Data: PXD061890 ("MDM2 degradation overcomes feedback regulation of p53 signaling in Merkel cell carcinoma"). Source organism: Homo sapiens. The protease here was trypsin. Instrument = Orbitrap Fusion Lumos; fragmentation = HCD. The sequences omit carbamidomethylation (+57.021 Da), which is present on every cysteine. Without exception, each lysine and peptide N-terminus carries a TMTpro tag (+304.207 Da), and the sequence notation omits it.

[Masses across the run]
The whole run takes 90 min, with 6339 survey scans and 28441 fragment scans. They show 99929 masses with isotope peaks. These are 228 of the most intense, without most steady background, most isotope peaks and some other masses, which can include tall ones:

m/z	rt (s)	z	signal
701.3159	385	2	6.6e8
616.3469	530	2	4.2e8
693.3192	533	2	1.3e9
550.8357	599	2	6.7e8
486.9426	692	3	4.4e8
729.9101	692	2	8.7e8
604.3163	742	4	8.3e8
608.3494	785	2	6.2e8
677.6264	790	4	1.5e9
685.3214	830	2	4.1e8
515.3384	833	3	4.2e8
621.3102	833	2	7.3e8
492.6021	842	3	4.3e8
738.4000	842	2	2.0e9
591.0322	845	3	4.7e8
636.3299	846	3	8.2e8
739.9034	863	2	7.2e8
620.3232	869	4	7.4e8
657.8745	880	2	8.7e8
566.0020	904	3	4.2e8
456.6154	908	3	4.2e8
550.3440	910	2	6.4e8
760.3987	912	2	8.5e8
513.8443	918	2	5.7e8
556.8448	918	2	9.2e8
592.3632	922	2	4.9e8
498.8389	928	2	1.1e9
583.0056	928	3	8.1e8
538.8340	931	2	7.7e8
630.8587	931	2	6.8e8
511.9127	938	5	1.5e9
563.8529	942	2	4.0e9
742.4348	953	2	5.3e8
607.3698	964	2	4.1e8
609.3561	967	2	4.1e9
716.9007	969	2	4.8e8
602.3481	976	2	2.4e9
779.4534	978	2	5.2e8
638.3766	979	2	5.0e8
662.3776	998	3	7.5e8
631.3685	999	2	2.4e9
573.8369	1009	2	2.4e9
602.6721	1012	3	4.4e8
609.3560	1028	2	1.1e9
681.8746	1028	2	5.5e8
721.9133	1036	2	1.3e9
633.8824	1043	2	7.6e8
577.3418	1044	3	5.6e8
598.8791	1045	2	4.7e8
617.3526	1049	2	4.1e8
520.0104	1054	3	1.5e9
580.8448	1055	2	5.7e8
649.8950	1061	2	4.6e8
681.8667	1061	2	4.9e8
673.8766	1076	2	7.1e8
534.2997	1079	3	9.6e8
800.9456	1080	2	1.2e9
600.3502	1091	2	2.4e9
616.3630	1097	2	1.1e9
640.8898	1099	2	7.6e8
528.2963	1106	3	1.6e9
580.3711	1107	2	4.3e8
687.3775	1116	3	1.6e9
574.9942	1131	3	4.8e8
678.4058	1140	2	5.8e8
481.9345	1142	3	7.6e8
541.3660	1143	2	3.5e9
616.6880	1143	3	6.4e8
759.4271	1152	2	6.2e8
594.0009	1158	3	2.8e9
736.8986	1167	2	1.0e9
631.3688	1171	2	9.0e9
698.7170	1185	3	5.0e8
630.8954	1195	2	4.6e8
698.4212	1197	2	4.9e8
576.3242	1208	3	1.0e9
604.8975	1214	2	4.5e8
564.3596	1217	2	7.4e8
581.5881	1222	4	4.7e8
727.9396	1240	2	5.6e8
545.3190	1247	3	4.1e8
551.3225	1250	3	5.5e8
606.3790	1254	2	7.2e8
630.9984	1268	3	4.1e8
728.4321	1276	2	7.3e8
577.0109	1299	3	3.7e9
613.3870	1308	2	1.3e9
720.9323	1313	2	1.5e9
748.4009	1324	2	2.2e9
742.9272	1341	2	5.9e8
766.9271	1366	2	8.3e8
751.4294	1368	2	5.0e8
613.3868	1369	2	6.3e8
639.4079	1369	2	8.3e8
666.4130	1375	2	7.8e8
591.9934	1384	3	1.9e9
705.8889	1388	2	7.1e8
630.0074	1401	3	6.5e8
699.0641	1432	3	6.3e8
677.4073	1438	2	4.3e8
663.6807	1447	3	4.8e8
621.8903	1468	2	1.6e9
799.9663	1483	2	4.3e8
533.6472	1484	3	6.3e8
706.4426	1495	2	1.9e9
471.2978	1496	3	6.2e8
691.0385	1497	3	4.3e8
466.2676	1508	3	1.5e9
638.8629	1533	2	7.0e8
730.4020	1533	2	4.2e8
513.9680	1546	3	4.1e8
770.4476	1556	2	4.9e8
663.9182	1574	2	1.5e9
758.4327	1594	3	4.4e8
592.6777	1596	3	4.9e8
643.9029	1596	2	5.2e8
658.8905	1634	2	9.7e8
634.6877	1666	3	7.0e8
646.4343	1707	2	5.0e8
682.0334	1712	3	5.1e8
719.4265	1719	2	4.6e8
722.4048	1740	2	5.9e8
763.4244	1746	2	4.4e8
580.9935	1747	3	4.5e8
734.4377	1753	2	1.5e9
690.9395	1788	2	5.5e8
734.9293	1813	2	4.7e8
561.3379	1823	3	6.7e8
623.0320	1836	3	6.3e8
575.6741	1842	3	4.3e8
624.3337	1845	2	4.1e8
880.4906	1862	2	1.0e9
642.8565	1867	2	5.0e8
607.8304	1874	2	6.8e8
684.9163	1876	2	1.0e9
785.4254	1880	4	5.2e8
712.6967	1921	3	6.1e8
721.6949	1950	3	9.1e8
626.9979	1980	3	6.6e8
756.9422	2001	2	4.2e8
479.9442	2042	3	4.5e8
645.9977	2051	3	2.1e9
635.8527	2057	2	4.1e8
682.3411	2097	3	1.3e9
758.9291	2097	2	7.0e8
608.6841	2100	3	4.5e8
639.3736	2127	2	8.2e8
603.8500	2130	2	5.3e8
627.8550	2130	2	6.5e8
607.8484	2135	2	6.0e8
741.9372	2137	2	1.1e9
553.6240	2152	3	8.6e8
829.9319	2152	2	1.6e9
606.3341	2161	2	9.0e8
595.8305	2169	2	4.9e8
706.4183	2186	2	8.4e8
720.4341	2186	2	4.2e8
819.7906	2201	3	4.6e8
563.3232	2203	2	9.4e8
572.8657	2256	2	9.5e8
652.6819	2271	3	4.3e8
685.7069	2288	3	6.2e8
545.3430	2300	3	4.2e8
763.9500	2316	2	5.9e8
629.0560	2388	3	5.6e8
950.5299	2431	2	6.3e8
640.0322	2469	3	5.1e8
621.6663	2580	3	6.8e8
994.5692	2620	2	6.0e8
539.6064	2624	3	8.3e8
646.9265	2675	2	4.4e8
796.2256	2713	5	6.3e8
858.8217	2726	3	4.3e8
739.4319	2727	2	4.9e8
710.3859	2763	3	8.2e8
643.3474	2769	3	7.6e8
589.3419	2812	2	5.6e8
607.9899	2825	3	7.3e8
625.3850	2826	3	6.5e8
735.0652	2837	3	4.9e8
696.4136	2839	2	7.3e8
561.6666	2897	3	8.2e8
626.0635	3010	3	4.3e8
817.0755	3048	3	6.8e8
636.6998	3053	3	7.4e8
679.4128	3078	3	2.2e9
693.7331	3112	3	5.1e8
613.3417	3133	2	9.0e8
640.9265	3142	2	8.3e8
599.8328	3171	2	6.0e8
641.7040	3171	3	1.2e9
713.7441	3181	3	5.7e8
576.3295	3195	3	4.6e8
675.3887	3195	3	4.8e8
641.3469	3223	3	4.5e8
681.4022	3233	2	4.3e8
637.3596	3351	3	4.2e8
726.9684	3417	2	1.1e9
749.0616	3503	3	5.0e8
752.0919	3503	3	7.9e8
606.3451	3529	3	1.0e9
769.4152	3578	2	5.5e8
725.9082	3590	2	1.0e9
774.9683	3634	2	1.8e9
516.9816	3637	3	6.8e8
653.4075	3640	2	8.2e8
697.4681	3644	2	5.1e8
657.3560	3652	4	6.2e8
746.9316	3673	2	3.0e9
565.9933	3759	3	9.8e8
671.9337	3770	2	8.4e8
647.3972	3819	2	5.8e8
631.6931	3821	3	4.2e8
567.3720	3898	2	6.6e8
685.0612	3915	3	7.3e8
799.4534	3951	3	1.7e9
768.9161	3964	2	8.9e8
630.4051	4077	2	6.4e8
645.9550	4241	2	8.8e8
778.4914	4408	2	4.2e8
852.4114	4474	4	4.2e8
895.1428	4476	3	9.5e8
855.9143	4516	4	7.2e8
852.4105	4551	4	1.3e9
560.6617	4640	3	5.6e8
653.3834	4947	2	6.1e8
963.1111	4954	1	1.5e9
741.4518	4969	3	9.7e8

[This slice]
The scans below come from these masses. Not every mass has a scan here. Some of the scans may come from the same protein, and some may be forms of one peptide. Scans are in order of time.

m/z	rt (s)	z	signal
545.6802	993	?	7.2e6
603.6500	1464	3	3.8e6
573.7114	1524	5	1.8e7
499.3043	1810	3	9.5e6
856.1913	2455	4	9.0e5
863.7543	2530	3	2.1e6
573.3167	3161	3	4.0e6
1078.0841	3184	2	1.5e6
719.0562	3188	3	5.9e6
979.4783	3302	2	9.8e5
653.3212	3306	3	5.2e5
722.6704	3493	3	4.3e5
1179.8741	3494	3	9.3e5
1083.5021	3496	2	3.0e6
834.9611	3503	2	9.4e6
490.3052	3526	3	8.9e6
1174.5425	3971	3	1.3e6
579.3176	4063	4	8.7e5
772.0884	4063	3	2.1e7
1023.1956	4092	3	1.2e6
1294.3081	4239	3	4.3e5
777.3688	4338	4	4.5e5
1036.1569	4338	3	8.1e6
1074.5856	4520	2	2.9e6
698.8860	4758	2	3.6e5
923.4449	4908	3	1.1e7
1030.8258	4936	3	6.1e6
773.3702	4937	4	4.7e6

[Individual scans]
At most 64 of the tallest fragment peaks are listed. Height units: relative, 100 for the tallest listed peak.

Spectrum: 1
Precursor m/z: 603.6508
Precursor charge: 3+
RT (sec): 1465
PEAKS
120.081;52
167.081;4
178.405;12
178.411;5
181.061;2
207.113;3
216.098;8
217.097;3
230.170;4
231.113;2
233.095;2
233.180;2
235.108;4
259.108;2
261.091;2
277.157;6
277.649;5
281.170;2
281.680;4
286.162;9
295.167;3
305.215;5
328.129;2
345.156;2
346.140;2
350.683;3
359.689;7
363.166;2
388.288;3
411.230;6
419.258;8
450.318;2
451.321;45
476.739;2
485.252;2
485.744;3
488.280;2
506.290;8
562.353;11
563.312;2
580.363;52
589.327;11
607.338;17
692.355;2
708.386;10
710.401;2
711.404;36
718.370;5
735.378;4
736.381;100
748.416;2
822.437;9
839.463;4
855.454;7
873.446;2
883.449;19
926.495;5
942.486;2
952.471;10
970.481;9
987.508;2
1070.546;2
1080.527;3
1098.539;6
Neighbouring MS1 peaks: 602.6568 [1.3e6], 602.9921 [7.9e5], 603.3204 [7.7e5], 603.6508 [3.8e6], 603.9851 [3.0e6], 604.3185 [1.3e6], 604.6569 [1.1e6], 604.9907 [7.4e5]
What it could be:
1) NSTEFSQMEK [99%]
Protein: Nucleolar protein 8 (NOL8, Q76FK4)
Peak labels: imm. F at 120.08; internal-FS-28 at 207.11; internal-SQ at 216.10; internal-FS-18 at 217.10; internal-ME-28 at 233.10; internal-FS at 235.11; internal-ME at 261.09; y2-18^2 at 281.68; intact tag at 305.22; internal-FSQ-18 at 345.16; internal-FSQ at 363.17; y4-18^2 at 411.23; b1 at 419.26; y1 at 451.32; b2-18 at 488.28; b2 at 506.29; y2-18 at 562.35; y2 at 580.36; b3-18 at 589.33; b3 at 607.34; a4 at 708.39; y3 at 711.40; b4-18 at 718.37; b4 at 736.38; y4-17 at 822.44; y4 at 839.46; a5 at 855.45; b5 at 883.45; y5 at 926.50; a6 at 942.49; b6-18 at 952.47; b6 at 970.48; a7 at 1070.55; b7-18 at 1080.53; b7 at 1098.54

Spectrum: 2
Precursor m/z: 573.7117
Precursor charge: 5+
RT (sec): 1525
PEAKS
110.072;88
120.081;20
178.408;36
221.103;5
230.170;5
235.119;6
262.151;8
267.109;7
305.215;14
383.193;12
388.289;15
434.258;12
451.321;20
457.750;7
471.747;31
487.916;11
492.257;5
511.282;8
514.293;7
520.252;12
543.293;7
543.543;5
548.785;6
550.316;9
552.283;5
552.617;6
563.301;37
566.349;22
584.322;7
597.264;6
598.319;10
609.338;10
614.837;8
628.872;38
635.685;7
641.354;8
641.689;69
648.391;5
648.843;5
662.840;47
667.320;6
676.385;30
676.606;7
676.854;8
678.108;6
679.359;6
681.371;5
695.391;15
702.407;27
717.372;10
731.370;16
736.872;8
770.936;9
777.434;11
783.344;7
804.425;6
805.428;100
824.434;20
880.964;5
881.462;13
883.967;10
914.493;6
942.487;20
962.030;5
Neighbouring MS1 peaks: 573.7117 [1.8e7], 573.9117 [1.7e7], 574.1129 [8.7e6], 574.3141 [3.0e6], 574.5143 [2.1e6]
What it could be:
1) EELEHPGVEHFKEEDK [99%]
Protein: PHD finger protein 3 (PHF3, Q92576)
Peak labels: imm. H at 110.07; imm. F at 120.08; internal-HP at 235.12; internal-EH at 267.11; intact tag at 305.22; internal-PGVE at 383.19; b1 at 434.26; y1 at 451.32; b5^2 at 471.75; b10^3 at 487.92; y7^3 at 514.29; internal-PGVEH at 520.25; b7^2 at 548.79; b2 at 563.30; y2 at 566.35; b8^2 at 598.32; y10^3 at 609.34; y5^2 at 628.87; y11^3 at 641.69; a3 at 648.39; b9^2 at 662.84; internal-PGVEHF at 667.32; b3 at 676.39; y3 at 695.39; y6^2 at 702.41; b10^2 at 731.37; y7^2 at 770.94; a4 at 777.43; b4 at 805.43; y4 at 824.43; a5 at 914.49; b5 at 942.49; y11^2 at 962.03

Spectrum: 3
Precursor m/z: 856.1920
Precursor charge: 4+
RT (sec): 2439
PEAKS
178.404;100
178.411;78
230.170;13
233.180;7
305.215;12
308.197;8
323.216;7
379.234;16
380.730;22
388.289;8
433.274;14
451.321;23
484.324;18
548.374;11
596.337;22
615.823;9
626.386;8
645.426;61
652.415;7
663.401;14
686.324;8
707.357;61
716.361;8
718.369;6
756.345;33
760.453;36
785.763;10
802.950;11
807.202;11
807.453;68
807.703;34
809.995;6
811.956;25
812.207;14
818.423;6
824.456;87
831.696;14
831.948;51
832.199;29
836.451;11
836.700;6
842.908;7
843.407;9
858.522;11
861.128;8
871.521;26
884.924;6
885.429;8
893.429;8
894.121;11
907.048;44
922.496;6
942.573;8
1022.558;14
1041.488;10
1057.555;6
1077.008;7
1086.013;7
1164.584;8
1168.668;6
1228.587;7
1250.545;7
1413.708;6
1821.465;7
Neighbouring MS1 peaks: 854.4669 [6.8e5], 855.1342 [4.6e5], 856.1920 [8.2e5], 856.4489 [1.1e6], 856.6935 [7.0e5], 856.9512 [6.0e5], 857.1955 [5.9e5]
What it could be:
1) QHSACASTSHIAETPESAPPIALPPDK picked at isotope +1 [90%]
Protein: PHD finger protein 3 (PHF3, Q92576)
Peak labels: intact tag at 305.22; y4^2 at 380.73; b1 at 433.27; y1 at 451.32; y9^2 at 626.39; y3 at 663.40; b10^2 at 686.32; y4 at 760.45; b13^2 at 842.91; b13^2 M+1 at 843.41; b14-17^2 at 884.92; b14-17^2 M+1 at 885.43; b14^2 at 893.43; b17-17^2 at 1041.49; b18-17^2 at 1077.01

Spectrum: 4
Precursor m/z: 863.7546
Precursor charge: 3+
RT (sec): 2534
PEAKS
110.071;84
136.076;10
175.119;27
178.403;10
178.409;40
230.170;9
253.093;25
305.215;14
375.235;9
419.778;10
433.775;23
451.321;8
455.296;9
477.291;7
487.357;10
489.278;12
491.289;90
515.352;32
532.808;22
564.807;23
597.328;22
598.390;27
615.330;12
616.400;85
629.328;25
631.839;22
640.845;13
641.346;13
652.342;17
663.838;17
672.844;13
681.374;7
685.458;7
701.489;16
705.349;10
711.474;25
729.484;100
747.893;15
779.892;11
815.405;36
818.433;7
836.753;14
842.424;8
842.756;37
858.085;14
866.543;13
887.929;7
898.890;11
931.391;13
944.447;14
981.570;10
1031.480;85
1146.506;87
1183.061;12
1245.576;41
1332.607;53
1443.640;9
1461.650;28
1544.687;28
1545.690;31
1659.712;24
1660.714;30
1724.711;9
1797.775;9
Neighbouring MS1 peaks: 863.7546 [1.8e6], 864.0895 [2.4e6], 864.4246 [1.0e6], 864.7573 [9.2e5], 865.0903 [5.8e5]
What it could be:
1) PITLHDM(+15.99)ESVDSEYYNSLR [99%]
Protein: E3 ubiquitin-protein ligase NEDD4 (NEDD4, P46934)
Peak labels: imm. H at 110.07; imm. Y at 136.08; y1 at 175.12; internal-HD at 253.09; intact tag at 305.22; y3 at 375.24; b5^2 at 433.78; a2 at 487.36; y4 at 489.28; b6^2 at 491.29; b2 at 515.35; b7^2 at 564.81; b3-18 at 598.39; b3 at 616.40; b8^2 at 629.33; y5 at 652.34; b9-18^2 at 663.84; b9^2 at 672.84; a4 at 701.49; b4-18 at 711.47; b4 at 729.48; b11^2 at 779.89; y6 at 815.41; precursor-64^3 at 842.42; precursor-17^3 at 858.09; b5 at 866.54; b13^2 at 887.93; y7 at 944.45; b6 at 981.57; y8 at 1031.48; y9 at 1146.51; y10 at 1245.58; y11 at 1332.61; y12-18 at 1443.64; y12 at 1461.65; y13-64 at 1544.69; y13-64 M+1 at 1545.69; y14-64 at 1659.71; y14-64 M+1 at 1660.71

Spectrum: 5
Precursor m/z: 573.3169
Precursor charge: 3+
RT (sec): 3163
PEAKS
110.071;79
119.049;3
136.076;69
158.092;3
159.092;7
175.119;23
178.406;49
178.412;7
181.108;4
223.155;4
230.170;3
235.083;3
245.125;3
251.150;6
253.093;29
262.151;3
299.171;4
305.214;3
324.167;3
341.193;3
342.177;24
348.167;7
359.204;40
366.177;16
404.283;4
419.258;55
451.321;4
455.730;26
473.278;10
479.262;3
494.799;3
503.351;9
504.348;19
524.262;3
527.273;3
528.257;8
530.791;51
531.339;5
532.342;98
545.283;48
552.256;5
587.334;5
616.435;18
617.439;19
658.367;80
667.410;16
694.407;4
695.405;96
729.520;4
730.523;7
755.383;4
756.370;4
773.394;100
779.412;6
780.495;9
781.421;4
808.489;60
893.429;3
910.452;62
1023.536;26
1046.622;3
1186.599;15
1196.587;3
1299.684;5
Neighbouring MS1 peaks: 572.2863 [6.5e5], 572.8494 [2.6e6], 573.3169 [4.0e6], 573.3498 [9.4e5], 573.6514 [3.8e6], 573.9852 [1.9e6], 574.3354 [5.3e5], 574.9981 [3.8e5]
What it could be:
1) NIYLHDIWPSR [99%]
Protein: Iron-responsive element-binding protein 2 (IREB2, P48200)
Peak labels: imm. H at 110.07; imm. Y at 136.08; y1-17 at 158.09; imm. W at 159.09; y1 at 175.12; internal-LH-28 at 223.16; y2-17 at 245.13; internal-LH at 251.15; internal-HD at 253.09; y2 at 262.15; intact tag at 305.21; y3-18 at 341.19; y3-17 at 342.18; y3 at 359.20; internal-LHD at 366.18; b1 at 419.26; y7^2 at 455.73; b5^2 at 473.28; internal-LHDI at 479.26; a2 at 504.35; y4-18 at 527.27; y4-17 at 528.26; b6^2 at 530.79; b2 at 532.34; y4 at 545.28; internal-HDIW at 552.26; b7^2 at 587.33; y5 at 658.37; a3 at 667.41; b3 at 695.41; y6-18 at 755.38; y6-17 at 756.37; y6 at 773.39; a4 at 780.50; b4 at 808.49; y7-17 at 893.43; y7 at 910.45; y8 at 1023.54; y9 at 1186.60; y10 at 1299.68

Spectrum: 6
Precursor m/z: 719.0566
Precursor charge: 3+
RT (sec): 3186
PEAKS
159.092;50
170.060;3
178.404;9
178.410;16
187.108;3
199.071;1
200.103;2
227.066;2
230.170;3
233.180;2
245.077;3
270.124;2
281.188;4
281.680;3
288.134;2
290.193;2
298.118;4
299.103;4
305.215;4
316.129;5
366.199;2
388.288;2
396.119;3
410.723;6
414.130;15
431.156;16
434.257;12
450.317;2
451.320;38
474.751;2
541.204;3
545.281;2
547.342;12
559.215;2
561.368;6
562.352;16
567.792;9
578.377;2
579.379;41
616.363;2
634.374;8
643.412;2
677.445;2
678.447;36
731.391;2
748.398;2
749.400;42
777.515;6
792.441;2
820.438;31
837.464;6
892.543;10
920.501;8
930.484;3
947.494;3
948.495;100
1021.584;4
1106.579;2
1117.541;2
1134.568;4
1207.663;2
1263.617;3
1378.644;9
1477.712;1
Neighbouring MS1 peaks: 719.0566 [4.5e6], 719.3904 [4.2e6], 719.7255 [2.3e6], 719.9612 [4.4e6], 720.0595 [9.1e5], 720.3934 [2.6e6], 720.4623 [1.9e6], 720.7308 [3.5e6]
What it could be:
1) EISDAQWEDVVQK [99%]
Protein: Male-enhanced antigen 1 (MEA1, Q16626)
Peak labels: imm. W at 159.09; internal-AQ at 200.10; internal-ED-18 at 227.07; internal-ED at 245.08; y2-17^2 at 281.68; internal-WE-28 at 288.13; y2^2 at 290.19; internal-WE-18 at 298.12; intact tag at 305.22; internal-WE at 316.13; internal-WED at 431.16; b1 at 434.26; y1 at 451.32; b2 at 547.34; internal-QWED at 559.22; y2-18 at 561.37; y2-17 at 562.35; y2 at 579.38; b3-18 at 616.36; b3 at 634.37; y3 at 678.45; b4-18 at 731.39; b4 at 749.40; y4 at 777.52; a5 at 792.44; b5 at 820.44; y5 at 892.54; a6 at 920.50; b6-18 at 930.48; b6 at 948.50; y6 at 1021.58; a7 at 1106.58; b7-17 at 1117.54; b7 at 1134.57; y7 at 1207.66; b8 at 1263.62; b9 at 1378.64; b10 at 1477.71

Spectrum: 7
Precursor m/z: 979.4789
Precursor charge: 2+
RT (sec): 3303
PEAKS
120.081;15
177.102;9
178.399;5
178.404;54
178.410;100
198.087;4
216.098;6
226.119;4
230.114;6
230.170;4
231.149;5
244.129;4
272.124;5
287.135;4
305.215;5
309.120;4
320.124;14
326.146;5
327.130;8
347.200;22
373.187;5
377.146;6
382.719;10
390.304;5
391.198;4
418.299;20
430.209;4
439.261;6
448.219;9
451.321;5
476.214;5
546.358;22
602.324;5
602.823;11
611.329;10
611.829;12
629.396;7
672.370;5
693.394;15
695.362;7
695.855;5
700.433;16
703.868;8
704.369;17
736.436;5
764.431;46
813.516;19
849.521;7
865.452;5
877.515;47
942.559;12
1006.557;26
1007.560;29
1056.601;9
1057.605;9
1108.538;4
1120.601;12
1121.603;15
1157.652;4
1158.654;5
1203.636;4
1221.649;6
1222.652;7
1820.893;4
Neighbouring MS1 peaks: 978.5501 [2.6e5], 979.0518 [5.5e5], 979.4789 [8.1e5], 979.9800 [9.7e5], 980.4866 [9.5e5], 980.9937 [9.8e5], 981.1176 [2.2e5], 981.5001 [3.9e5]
What it could be:
1) LQM(+15.99)AIENTQGFDGVD [99%]
Protein: E3 ubiquitin-protein ligase NEDD4 (NEDD4, P46934)
Peak labels: imm. F at 120.08; y3-18 at 272.12; internal-TQG at 287.14; intact tag at 305.22; internal-GFD at 320.12; internal-GFDG at 377.15; a1 at 390.30; b1 at 418.30; b2 at 546.36; b3-64 at 629.40; b3 at 693.39; b4-64 at 700.43; a4 at 736.44; b4 at 764.43; b5-64 at 813.52; a5 at 849.52; b5 at 877.52; b6-64 at 942.56; b6 at 1006.56; b6 M+1 at 1007.56; b7-64 at 1056.60; b7-64 M+1 at 1057.61; b7 at 1120.60; b7 M+1 at 1121.60; b8-64 at 1157.65; b8-64 M+1 at 1158.65; b8-18 at 1203.64; b8 at 1221.65; b8 M+1 at 1222.65

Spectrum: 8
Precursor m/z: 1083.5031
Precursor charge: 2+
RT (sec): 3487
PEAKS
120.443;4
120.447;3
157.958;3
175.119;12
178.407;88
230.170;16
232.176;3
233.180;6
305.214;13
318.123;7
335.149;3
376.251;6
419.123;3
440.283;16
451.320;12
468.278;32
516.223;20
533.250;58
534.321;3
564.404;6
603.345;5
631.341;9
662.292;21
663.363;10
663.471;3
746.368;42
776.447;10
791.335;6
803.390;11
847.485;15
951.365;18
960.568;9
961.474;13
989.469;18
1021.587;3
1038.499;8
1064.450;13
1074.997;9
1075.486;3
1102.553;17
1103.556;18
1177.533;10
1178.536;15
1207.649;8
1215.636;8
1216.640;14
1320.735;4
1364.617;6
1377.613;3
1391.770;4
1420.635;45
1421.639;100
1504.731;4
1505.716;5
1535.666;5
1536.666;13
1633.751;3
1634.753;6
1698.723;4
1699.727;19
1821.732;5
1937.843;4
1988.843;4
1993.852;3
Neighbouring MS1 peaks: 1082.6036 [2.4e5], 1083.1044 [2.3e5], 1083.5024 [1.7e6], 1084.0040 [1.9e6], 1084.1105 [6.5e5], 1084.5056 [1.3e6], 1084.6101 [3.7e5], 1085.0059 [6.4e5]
What it could be:
1) YYDGWLICEEPTCR [99%]
Protein: DNA polymerase alpha catalytic subunit (POLA1, P09884)
Peak labels: y1 at 175.12; intact tag at 305.21; y2-17 at 318.12; y2 at 335.15; internal-CEE at 419.12; a1 at 440.28; b1 at 468.28; y4-17 at 516.22; y4 at 533.25; a2 at 603.35; b2 at 631.34; y5 at 662.29; b3 at 746.37; y6 at 791.34; b4 at 803.39; y7 at 951.37; a5 at 961.47; b5 at 989.47; y8 at 1064.45; precursor-17^2 at 1075.00; b6 at 1102.55; b6 M+1 at 1103.56; y9 at 1177.53; b7 at 1215.64; y11 at 1420.64; y12 at 1535.67; b10 at 1633.75; b10 M+1 at 1634.75; y13 at 1698.72

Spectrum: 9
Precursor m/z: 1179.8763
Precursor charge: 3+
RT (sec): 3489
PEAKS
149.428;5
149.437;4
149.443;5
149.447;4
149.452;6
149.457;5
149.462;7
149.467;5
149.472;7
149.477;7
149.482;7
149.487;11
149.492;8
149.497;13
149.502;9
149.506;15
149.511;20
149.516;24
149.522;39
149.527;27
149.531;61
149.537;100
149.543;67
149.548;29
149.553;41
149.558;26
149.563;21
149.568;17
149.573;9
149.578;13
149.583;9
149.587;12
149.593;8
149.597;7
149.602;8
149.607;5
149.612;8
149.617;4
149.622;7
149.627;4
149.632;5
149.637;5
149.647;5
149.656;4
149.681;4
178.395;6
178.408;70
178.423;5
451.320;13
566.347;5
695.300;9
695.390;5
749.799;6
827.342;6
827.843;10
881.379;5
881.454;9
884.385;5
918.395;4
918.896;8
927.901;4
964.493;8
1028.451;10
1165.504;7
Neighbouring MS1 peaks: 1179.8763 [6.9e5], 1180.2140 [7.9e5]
What it could be:
1) CDDWFHGDCVGLSLSQAQQM(+15.99)GEEDK picked at isotope +1 [90%]
Protein: PHD finger protein 3 (PHF3, Q92576)
Peak labels: y1 at 451.32; y2 at 566.35; b3 at 695.30; y3 at 695.39; b11^2 at 827.34; b11^2 M+1 at 827.84; b4 at 881.38; y5 at 881.45; b13-18^2 at 918.40; b13-18^2 M+1 at 918.90; y6-64 at 964.49; b5 at 1028.45; b6 at 1165.50

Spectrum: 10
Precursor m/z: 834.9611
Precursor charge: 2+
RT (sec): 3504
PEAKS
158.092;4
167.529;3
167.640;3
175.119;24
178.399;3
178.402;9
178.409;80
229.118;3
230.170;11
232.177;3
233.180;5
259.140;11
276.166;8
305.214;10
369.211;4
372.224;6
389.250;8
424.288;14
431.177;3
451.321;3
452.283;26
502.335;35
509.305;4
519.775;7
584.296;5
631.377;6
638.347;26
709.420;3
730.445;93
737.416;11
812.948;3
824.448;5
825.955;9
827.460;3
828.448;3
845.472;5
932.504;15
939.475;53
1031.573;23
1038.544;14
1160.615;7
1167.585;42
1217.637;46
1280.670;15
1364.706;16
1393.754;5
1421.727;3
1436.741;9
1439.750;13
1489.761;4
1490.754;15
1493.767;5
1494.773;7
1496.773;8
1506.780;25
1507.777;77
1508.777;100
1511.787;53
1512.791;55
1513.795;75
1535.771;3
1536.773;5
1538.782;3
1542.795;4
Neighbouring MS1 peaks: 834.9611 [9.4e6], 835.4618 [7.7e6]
What it could be:
1) FGEVSDVEIITR [99%]
Protein: Nucleolar protein 8 (NOL8, Q76FK4)
Peak labels: y1-17 at 158.09; y1 at 175.12; internal-EV at 229.12; y2-17 at 259.14; y2 at 276.17; intact tag at 305.21; y3-17 at 372.22; y3 at 389.25; a1 at 424.29; internal-EVSD at 431.18; b1 at 452.28; y4 at 502.34; b2 at 509.31; y5 at 631.38; b3 at 638.35; a4 at 709.42; y6 at 730.45; b4 at 737.42; b5 at 824.45; precursor-18^2 at 825.96; y7-18 at 827.46; y7-17 at 828.45; y7 at 845.47; y8 at 932.50; b6 at 939.48; y9 at 1031.57; b7 at 1038.54; y10 at 1160.62; b8 at 1167.59; y11 at 1217.64; b9 at 1280.67; b10 at 1393.75

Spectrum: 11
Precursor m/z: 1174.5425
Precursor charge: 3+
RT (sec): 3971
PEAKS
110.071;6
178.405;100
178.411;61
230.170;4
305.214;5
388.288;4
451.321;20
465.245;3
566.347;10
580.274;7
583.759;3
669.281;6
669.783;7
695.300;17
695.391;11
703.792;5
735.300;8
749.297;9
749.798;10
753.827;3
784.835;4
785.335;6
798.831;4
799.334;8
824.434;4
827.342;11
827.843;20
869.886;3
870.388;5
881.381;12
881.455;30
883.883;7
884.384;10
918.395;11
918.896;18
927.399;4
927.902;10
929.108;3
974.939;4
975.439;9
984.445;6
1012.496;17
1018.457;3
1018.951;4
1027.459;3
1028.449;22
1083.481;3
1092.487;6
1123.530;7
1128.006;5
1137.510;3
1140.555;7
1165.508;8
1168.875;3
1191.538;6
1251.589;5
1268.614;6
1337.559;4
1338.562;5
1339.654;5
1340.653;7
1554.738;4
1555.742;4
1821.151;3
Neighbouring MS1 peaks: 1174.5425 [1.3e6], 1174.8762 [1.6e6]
What it could be:
1) CDDWFHGDCVGLSLSQAQQMGEEDK picked at isotope +1 [99%]
Protein: PHD finger protein 3 (PHF3, Q92576)
Peak labels: imm. H at 110.07; intact tag at 305.21; y1 at 451.32; b1 at 465.25; y2 at 566.35; b2 at 580.27; b8^2 at 669.28; b8^2 M+1 at 669.78; b3 at 695.30; y3 at 695.39; b9^2 at 749.30; b9^2 M+1 at 749.80; b10^2 at 798.83; b10^2 M+1 at 799.33; y4 at 824.43; b11^2 at 827.34; b11^2 M+1 at 827.84; b4 at 881.38; y5 at 881.46; b12^2 at 883.88; b12^2 M+1 at 884.38; b13-18^2 at 918.40; b13-18^2 M+1 at 918.90; b13^2 at 927.40; b13^2 M+1 at 927.90; b14-18^2 at 974.94; b14-18^2 M+1 at 975.44; y6 at 1012.50; b15-18^2 at 1018.46; b15-18^2 M+1 at 1018.95; b15^2 at 1027.46; b5 at 1028.45; y7-17 at 1123.53; a6 at 1137.51; y7 at 1140.56; b6 at 1165.51; y8-17 at 1251.59; y8 at 1268.61; b8 at 1337.56; b8 M+1 at 1338.56; y9 at 1339.65; y9 M+1 at 1340.65; y11 at 1554.74; y11 M+1 at 1555.74

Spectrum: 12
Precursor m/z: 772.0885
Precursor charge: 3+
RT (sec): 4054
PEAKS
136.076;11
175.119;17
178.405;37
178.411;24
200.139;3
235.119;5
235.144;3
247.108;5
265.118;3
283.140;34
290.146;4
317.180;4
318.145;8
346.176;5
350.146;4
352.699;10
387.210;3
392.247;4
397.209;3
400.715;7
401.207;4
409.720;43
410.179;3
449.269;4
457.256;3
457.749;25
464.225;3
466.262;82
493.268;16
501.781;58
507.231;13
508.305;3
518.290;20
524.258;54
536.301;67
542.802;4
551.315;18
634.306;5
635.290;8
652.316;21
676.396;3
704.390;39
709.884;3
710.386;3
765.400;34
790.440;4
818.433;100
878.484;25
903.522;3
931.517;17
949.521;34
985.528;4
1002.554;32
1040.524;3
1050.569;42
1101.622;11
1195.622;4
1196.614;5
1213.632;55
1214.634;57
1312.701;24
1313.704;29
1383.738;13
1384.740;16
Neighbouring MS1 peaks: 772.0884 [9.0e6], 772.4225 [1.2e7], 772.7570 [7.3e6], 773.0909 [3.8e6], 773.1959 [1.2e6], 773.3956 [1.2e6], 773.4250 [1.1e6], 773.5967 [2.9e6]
What it could be:
1) SGSPANLAVYTALLQPHDR [99%]
Protein: Serine hydroxymethyltransferase, mitochondrial (SHMT2, P34897)
Peak labels: imm. Y at 136.08; y1 at 175.12; internal-PH at 235.12; internal-YT-18 at 247.11; internal-YT at 265.12; internal-PAN at 283.14; y2 at 290.15; y5-17^2 at 318.15; internal-PHD at 350.15; b1 at 392.25; y3-17 at 410.18; b2 at 449.27; y8-18^2 at 466.26; y4-17 at 507.23; a3 at 508.31; b3-18 at 518.29; y4 at 524.26; b3 at 536.30; y5-18 at 634.31; y5-17 at 635.29; y5 at 652.32; a5 at 676.40; b5 at 704.39; y6 at 765.40; a6 at 790.44; b6 at 818.43; y7 at 878.48; a7 at 903.52; b7 at 931.52; y8 at 949.52; b8-17 at 985.53; b8 at 1002.55; y9 at 1050.57; b9 at 1101.62; y10-18 at 1195.62; y10-17 at 1196.61; y10 at 1213.63; y10 M+1 at 1214.63; y11 at 1312.70; y11 M+1 at 1313.70; y12 at 1383.74; y12 M+1 at 1384.74

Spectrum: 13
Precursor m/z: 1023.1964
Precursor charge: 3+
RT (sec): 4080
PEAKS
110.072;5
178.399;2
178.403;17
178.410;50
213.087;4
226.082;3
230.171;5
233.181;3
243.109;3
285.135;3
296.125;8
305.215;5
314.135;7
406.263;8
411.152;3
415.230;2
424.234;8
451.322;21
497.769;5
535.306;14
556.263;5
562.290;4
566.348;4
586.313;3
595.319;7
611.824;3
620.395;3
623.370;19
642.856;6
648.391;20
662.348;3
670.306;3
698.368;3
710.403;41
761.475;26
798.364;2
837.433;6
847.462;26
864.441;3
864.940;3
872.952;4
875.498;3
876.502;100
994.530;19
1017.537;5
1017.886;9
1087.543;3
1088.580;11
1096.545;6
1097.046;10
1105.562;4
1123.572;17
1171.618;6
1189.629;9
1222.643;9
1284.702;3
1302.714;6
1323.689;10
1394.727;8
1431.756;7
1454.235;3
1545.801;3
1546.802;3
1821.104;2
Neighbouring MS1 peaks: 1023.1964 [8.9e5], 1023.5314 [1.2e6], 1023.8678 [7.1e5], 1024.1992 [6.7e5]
What it could be:
1) TEILDPDTLENQATVEFHSGDK [99%]
Protein: PHD finger protein 3 (PHF3, Q92576)
Peak labels: imm. H at 110.07; internal-DP at 213.09; internal-NQ at 243.11; internal-FH at 285.14; internal-PDT-18 at 296.13; intact tag at 305.22; internal-PDT at 314.14; b1 at 406.26; y5-18^2 at 415.23; y5^2 at 424.23; y1 at 451.32; y6^2 at 497.77; b2 at 535.31; internal-PDTLE at 556.26; y7^2 at 562.29; y2 at 566.35; y8^2 at 611.82; a3 at 620.40; y3 at 623.37; b3 at 648.39; y9^2 at 662.35; internal-PDTLEN at 670.31; y4 at 710.40; b4 at 761.48; y5 at 847.46; b5 at 876.50; y6 at 994.53; y17-18^2 at 1087.54; b7 at 1088.58; y17^2 at 1096.55; y17^2 M+1 at 1097.05; y7-18 at 1105.56; y7 at 1123.57; b8-18 at 1171.62; b8 at 1189.63; y8 at 1222.64; b9-18 at 1284.70; b9 at 1302.71; y9 at 1323.69; y10 at 1394.73; b10 at 1431.76; b11 at 1545.80; b11 M+1 at 1546.80

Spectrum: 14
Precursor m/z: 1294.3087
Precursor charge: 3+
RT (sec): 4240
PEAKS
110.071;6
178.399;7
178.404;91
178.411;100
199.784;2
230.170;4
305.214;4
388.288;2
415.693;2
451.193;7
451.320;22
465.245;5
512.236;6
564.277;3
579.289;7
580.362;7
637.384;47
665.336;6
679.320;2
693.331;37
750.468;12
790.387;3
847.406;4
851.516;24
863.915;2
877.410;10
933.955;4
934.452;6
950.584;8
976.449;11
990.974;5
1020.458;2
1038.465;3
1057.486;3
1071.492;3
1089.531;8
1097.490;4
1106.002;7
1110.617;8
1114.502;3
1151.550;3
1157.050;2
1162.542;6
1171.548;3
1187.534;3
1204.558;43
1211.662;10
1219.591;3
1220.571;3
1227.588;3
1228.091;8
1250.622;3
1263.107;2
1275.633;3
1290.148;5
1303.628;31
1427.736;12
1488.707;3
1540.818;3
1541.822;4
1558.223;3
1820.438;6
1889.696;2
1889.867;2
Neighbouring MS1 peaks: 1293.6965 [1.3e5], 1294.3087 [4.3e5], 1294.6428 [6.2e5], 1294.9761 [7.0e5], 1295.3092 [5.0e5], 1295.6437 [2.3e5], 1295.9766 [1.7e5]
What it could be:
1) CNNPGEIDVPSHELNCSLLSETCVTIGEK [99%]
Protein: PHD finger protein 3 (PHF3, Q92576)
Peak labels: imm. H at 110.07; intact tag at 305.21; internal-PSHE at 451.19; y1 at 451.32; b1 at 465.25; internal-PGEID at 512.24; internal-PSHEL at 564.28; b2 at 579.29; y2 at 580.36; y3 at 637.38; a3 at 665.34; b3 at 693.33; y4 at 750.47; b4 at 790.39; b5 at 847.41; y5 at 851.52; b13^2 at 877.41; b14^2 at 933.96; b14^2 M+1 at 934.45; y6 at 950.58; b6 at 976.45; b15^2 at 990.97; b7 at 1089.53; b17-17^2 at 1106.00; y7 at 1110.62; b17^2 at 1114.50; b18-17^2 at 1162.54; b8-17 at 1187.53; b8 at 1204.56; y8 at 1211.66; b19^2 at 1227.59; b19^2 M+1 at 1228.09; a9 at 1275.63; b9 at 1303.63; y10 at 1427.74; y11 at 1540.82; y11 M+1 at 1541.82

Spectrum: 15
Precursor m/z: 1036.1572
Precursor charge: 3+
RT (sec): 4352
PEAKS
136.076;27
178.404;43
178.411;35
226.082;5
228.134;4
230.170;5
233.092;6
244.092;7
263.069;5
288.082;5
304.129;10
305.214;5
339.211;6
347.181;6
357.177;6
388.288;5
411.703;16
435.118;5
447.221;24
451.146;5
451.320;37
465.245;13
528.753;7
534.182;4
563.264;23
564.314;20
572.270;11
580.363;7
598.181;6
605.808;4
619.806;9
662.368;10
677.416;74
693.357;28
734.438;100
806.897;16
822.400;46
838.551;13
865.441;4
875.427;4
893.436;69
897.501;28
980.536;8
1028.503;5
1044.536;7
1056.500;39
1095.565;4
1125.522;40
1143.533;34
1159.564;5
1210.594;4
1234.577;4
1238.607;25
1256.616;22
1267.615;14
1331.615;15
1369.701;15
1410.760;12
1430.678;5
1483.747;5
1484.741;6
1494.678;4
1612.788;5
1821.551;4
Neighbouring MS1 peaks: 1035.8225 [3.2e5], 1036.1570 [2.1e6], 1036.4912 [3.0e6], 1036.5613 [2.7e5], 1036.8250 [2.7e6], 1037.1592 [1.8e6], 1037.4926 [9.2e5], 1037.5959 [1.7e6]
What it could be:
1) CVEEAYSLLNEYGDDM(+15.99)YGPEK [99%]
Protein: THUMP domain-containing protein 1 (THUMPD1, Q9NXG2)
Peak labels: imm. Y at 136.08; internal-NE-18 at 226.08; internal-LN at 228.13; internal-NE at 244.09; internal-DM(+15.99) at 263.07; internal-GDD at 288.08; intact tag at 305.21; y3^2 at 339.21; internal-LNE at 357.18; internal-GDDM(+15.99) at 435.12; internal-YGDD at 451.15; y1 at 451.32; b1 at 465.25; b2 at 564.31; y2 at 580.36; y3 at 677.42; b3 at 693.36; y4 at 734.44; b4 at 822.40; a5 at 865.44; b5-18 at 875.43; b5 at 893.44; y5 at 897.50; y6-64 at 980.54; a6 at 1028.50; y6 at 1044.54; b6 at 1056.50; y7-64 at 1095.57; b7-18 at 1125.52; b7 at 1143.53; y7 at 1159.56; y8-64 at 1210.59; b8-18 at 1238.61; b8 at 1256.62; y9-64 at 1267.62; y9 at 1331.62; b9 at 1369.70; y10-64 at 1430.68; b10 at 1483.75; b10 M+1 at 1484.74; y10 at 1494.68; b11 at 1612.79

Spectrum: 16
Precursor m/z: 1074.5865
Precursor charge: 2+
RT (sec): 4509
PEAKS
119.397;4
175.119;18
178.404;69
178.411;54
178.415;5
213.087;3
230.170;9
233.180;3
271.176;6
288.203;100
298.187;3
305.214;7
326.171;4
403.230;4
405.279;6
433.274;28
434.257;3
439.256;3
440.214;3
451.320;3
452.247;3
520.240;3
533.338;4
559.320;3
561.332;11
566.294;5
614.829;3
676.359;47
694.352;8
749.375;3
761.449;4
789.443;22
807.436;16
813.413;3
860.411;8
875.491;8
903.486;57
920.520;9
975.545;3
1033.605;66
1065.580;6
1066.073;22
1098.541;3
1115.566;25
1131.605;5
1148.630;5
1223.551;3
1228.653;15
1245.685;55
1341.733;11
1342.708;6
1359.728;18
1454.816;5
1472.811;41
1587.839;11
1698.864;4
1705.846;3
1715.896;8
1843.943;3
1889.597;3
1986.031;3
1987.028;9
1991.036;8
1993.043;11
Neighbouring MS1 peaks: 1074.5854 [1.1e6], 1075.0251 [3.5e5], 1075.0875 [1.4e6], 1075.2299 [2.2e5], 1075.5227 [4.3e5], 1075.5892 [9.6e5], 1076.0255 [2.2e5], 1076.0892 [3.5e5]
What it could be:
1) QQDLNPDLILQYDIR [99%]
Protein: DNA polymerase alpha catalytic subunit (POLA1, P09884)
Peak labels: y1 at 175.12; internal-PD at 213.09; y2-17 at 271.18; y2 at 288.20; intact tag at 305.21; internal-PDL at 326.17; y3 at 403.23; a1 at 405.28; b1 at 433.27; internal-PDLI at 439.26; internal-DLNP at 440.21; y7-17^2 at 452.25; internal-LQYD at 520.24; a2 at 533.34; b2 at 561.33; y4 at 566.29; y10-17^2 at 614.83; b3 at 676.36; y5 at 694.35; a4 at 761.45; b4 at 789.44; y6 at 807.44; a5 at 875.49; b5 at 903.49; y7 at 920.52; y8 at 1033.61; precursor-18^2 at 1065.58; precursor-17^2 at 1066.07; b7-17 at 1098.54; b7 at 1115.57; y9-17 at 1131.61; y9 at 1148.63; b8 at 1228.65; y10 at 1245.69; b9 at 1341.73; y11-17 at 1342.71; y11 at 1359.73; b10 at 1454.82; y12 at 1472.81; y13 at 1587.84; y14-17 at 1698.86; y14 at 1715.90; b13-17 at 1843.94

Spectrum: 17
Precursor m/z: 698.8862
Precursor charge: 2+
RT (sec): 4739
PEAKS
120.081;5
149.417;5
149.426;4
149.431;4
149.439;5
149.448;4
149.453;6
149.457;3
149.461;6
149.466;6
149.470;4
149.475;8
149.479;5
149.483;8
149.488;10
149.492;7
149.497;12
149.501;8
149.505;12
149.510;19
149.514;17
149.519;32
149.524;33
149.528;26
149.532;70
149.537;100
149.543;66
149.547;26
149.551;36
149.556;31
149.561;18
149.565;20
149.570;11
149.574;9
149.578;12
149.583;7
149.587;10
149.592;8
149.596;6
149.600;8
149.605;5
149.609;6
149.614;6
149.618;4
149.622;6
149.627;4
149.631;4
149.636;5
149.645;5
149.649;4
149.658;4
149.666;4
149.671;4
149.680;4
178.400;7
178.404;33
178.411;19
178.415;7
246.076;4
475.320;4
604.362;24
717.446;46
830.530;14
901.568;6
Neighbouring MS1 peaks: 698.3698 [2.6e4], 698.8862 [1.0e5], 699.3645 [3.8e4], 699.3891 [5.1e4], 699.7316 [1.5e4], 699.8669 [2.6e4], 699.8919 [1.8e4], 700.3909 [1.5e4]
What it could be:
1) GLELIASENF [45%]
Protein: Serine hydroxymethyltransferase, mitochondrial (SHMT2, P34897) (or a close relative), if the peptide is right
Peak labels: imm. F at 120.08; b2 at 475.32; b3 at 604.36; b4 at 717.45; b5 at 830.53; b6 at 901.57

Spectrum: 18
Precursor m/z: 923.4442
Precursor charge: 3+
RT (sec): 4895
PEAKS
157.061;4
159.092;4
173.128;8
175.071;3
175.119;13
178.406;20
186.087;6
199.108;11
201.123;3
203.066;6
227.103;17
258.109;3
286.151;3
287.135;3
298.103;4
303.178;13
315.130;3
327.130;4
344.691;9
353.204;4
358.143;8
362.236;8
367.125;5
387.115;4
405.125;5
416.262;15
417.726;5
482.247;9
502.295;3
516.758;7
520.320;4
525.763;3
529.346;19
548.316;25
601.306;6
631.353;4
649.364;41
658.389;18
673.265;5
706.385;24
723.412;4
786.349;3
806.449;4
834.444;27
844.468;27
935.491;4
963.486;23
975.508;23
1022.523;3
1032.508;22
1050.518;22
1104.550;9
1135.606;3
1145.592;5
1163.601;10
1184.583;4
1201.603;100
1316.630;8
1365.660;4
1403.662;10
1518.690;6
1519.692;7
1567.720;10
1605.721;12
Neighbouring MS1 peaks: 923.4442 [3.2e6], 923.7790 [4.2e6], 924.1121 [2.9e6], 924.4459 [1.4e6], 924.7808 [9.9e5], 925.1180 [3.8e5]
What it could be:
1) GWTGQESLSDSDPEMWELLQR [99%]
Protein: Serine hydroxymethyltransferase, mitochondrial (SHMT2, P34897)
Peak labels: imm. W at 159.09; internal-SL-28 at 173.13; internal-SD-28 at 175.07; y1 at 175.12; internal-GQ at 186.09; internal-PE-28 at 199.11; internal-SL at 201.12; internal-SD at 203.07; internal-PE at 227.10; internal-QE at 258.11; y2-17 at 286.15; internal-TGQ at 287.14; y2 at 303.18; internal-GQE at 315.13; internal-PEM at 358.14; b1 at 362.24; internal-SDSD at 405.13; y3 at 416.26; a2 at 520.32; y4 at 529.35; b2 at 548.32; y9^2 at 601.31; b3-18 at 631.35; b3 at 649.36; y5 at 658.39; internal-PEMWE at 673.27; b4 at 706.39; internal-PEMWEL at 786.35; a5 at 806.45; b5 at 834.44; y6 at 844.47; a6 at 935.49; b6 at 963.49; y7 at 975.51; a7 at 1022.52; b7-18 at 1032.51; b7 at 1050.52; y8 at 1104.55; a8 at 1135.61; b8-18 at 1145.59; b8 at 1163.60; y9-17 at 1184.58; y9 at 1201.60; y10 at 1316.63; b10 at 1365.66; y11 at 1403.66; y12 at 1518.69; y12 M+1 at 1519.69; b12 at 1567.72; y13 at 1605.72

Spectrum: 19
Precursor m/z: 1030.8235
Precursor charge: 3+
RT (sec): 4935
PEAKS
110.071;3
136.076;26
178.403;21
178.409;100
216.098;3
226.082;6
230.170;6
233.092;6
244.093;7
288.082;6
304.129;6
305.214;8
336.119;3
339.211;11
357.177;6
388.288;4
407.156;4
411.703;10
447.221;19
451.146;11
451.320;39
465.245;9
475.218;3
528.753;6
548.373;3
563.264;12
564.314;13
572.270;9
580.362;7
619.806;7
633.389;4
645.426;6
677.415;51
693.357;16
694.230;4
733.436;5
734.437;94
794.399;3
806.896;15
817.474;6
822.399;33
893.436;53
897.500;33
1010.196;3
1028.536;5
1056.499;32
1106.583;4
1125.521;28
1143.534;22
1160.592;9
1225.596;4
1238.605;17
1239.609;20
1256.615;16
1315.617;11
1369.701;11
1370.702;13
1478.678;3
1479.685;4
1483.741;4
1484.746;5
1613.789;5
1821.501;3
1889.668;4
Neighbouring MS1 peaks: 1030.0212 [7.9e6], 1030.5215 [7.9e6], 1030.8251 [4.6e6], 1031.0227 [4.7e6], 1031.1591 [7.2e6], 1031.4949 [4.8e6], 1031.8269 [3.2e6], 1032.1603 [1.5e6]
Relative to scan 15, the neutral mass is about 16.00 Da lighter. The peaks in common include scan 15's b9, b10, y1, y2, y3, y3^2, y4 and y5. Shifted by that mass: scan 15's y6 to 1028.54, y9 to 1315.62, y10 to 1478.68.
What it could be:
1) CVEEAYSLLNEYGDDMYGPEK [99%]
Protein: THUMP domain-containing protein 1 (THUMPD1, Q9NXG2)
Peak labels: imm. Y at 136.08; internal-NE-28 at 216.10; internal-NE-18 at 226.08; internal-NE at 244.09; internal-GDD at 288.08; intact tag at 305.21; internal-YGD at 336.12; y3^2 at 339.21; internal-LNE at 357.18; internal-NEY at 407.16; internal-YGDD at 451.15; y1 at 451.32; b1 at 465.25; b2 at 564.31; y2 at 580.36; y3 at 677.42; b3 at 693.36; y4 at 734.44; a4 at 794.40; b4 at 822.40; b5 at 893.44; y5 at 897.50; y6 at 1028.54; b6 at 1056.50; b7-18 at 1125.52; b7 at 1143.53; b8-18 at 1238.61; b8-18 M+1 at 1239.61; b8 at 1256.62; y9 at 1315.62; b9 at 1369.70; b9 M+1 at 1370.70; y10 at 1478.68; y10 M+1 at 1479.69; b10 at 1483.74; b10 M+1 at 1484.75

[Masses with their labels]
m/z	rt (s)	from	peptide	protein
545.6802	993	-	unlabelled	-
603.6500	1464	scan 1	NSTEFSQMEK	NOL8
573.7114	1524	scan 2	EELEHPGVEHFKEEDK	PHF3
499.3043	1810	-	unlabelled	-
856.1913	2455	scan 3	QHSACASTSHIAETPESAPPIALPPDK picked at isotope +1	PHF3
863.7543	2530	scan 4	PITLHDM(+15.99)ESVDSEYYNSLR	NEDD4
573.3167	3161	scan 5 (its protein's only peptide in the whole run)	NIYLHDIWPSR	IREB2 (rests on one peptide)
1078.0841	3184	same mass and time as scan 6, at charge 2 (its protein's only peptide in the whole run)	EISDAQWEDVVQK	MEA1 (rests on one peptide)
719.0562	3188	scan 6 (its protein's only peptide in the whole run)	EISDAQWEDVVQK	MEA1 (rests on one peptide)
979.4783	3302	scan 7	LQM(+15.99)AIENTQGFDGVD	NEDD4
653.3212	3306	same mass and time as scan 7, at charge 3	LQM(+15.99)AIENTQGFDGVD	NEDD4
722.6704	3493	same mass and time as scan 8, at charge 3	YYDGWLICEEPTCR	POLA1
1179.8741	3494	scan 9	CDDWFHGDCVGLSLSQAQQM(+15.99)GEEDK picked at isotope +1	PHF3
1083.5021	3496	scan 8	YYDGWLICEEPTCR	POLA1
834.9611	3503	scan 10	FGEVSDVEIITR	NOL8
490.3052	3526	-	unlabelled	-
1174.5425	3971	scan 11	CDDWFHGDCVGLSLSQAQQMGEEDK picked at isotope +1	PHF3
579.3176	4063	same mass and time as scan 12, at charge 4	SGSPANLAVYTALLQPHDR	SHMT2
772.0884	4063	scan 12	SGSPANLAVYTALLQPHDR	SHMT2
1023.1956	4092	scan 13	TEILDPDTLENQATVEFHSGDK	PHF3
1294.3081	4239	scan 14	CNNPGEIDVPSHELNCSLLSETCVTIGEK	PHF3
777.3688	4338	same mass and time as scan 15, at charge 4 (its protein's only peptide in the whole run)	CVEEAYSLLNEYGDDM(+15.99)YGPEK	THUMPD1 (rests on one peptide)
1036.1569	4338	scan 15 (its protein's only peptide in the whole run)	CVEEAYSLLNEYGDDM(+15.99)YGPEK	THUMPD1 (rests on one peptide)
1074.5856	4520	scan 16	QQDLNPDLILQYDIR	POLA1
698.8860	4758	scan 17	GLELIASENF (only a guess)	SHMT2 (or a close relative), if the peptide is right
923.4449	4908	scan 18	GWTGQESLSDSDPEMWELLQR	SHMT2
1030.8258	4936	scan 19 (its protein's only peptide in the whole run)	CVEEAYSLLNEYGDDMYGPEK	THUMPD1 (rests on one peptide)
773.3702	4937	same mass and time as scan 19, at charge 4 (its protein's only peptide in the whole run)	CVEEAYSLLNEYGDDMYGPEK	THUMPD1 (rests on one peptide)

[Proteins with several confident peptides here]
- Scans 1 and 10: 2 peptides of Nucleolar protein 8 (NOL8, Q76FK4). These scans cover residues 31-42 and 396-405 of its 1167 residues.
- Scans 2, 3, 9, 11, 13 and 14: 5 peptides of PHD finger protein 3 (PHF3, Q92576). These scans cover residues 240-268, 645-660, 738-762, 777-798 and 1354-1380 of its 2039 residues.
- Scans 4 and 7: 2 peptides of E3 ubiquitin-protein ligase NEDD4 (NEDD4, P46934). These scans cover residues 1087-1105 and 1305-1319 of its 1319 residues.
- Scans 8 and 16: 2 peptides of DNA polymerase alpha catalytic subunit (POLA1, P09884). These scans cover residues 931-945 and 1341-1354 of its 1462 residues.
- Scans 12 and 18: 2 peptides of Serine hydroxymethyltransferase, mitochondrial (SHMT2, P34897). These scans cover residues 42-62 and 142-160 of its 504 residues. Scan 17 may belong here too.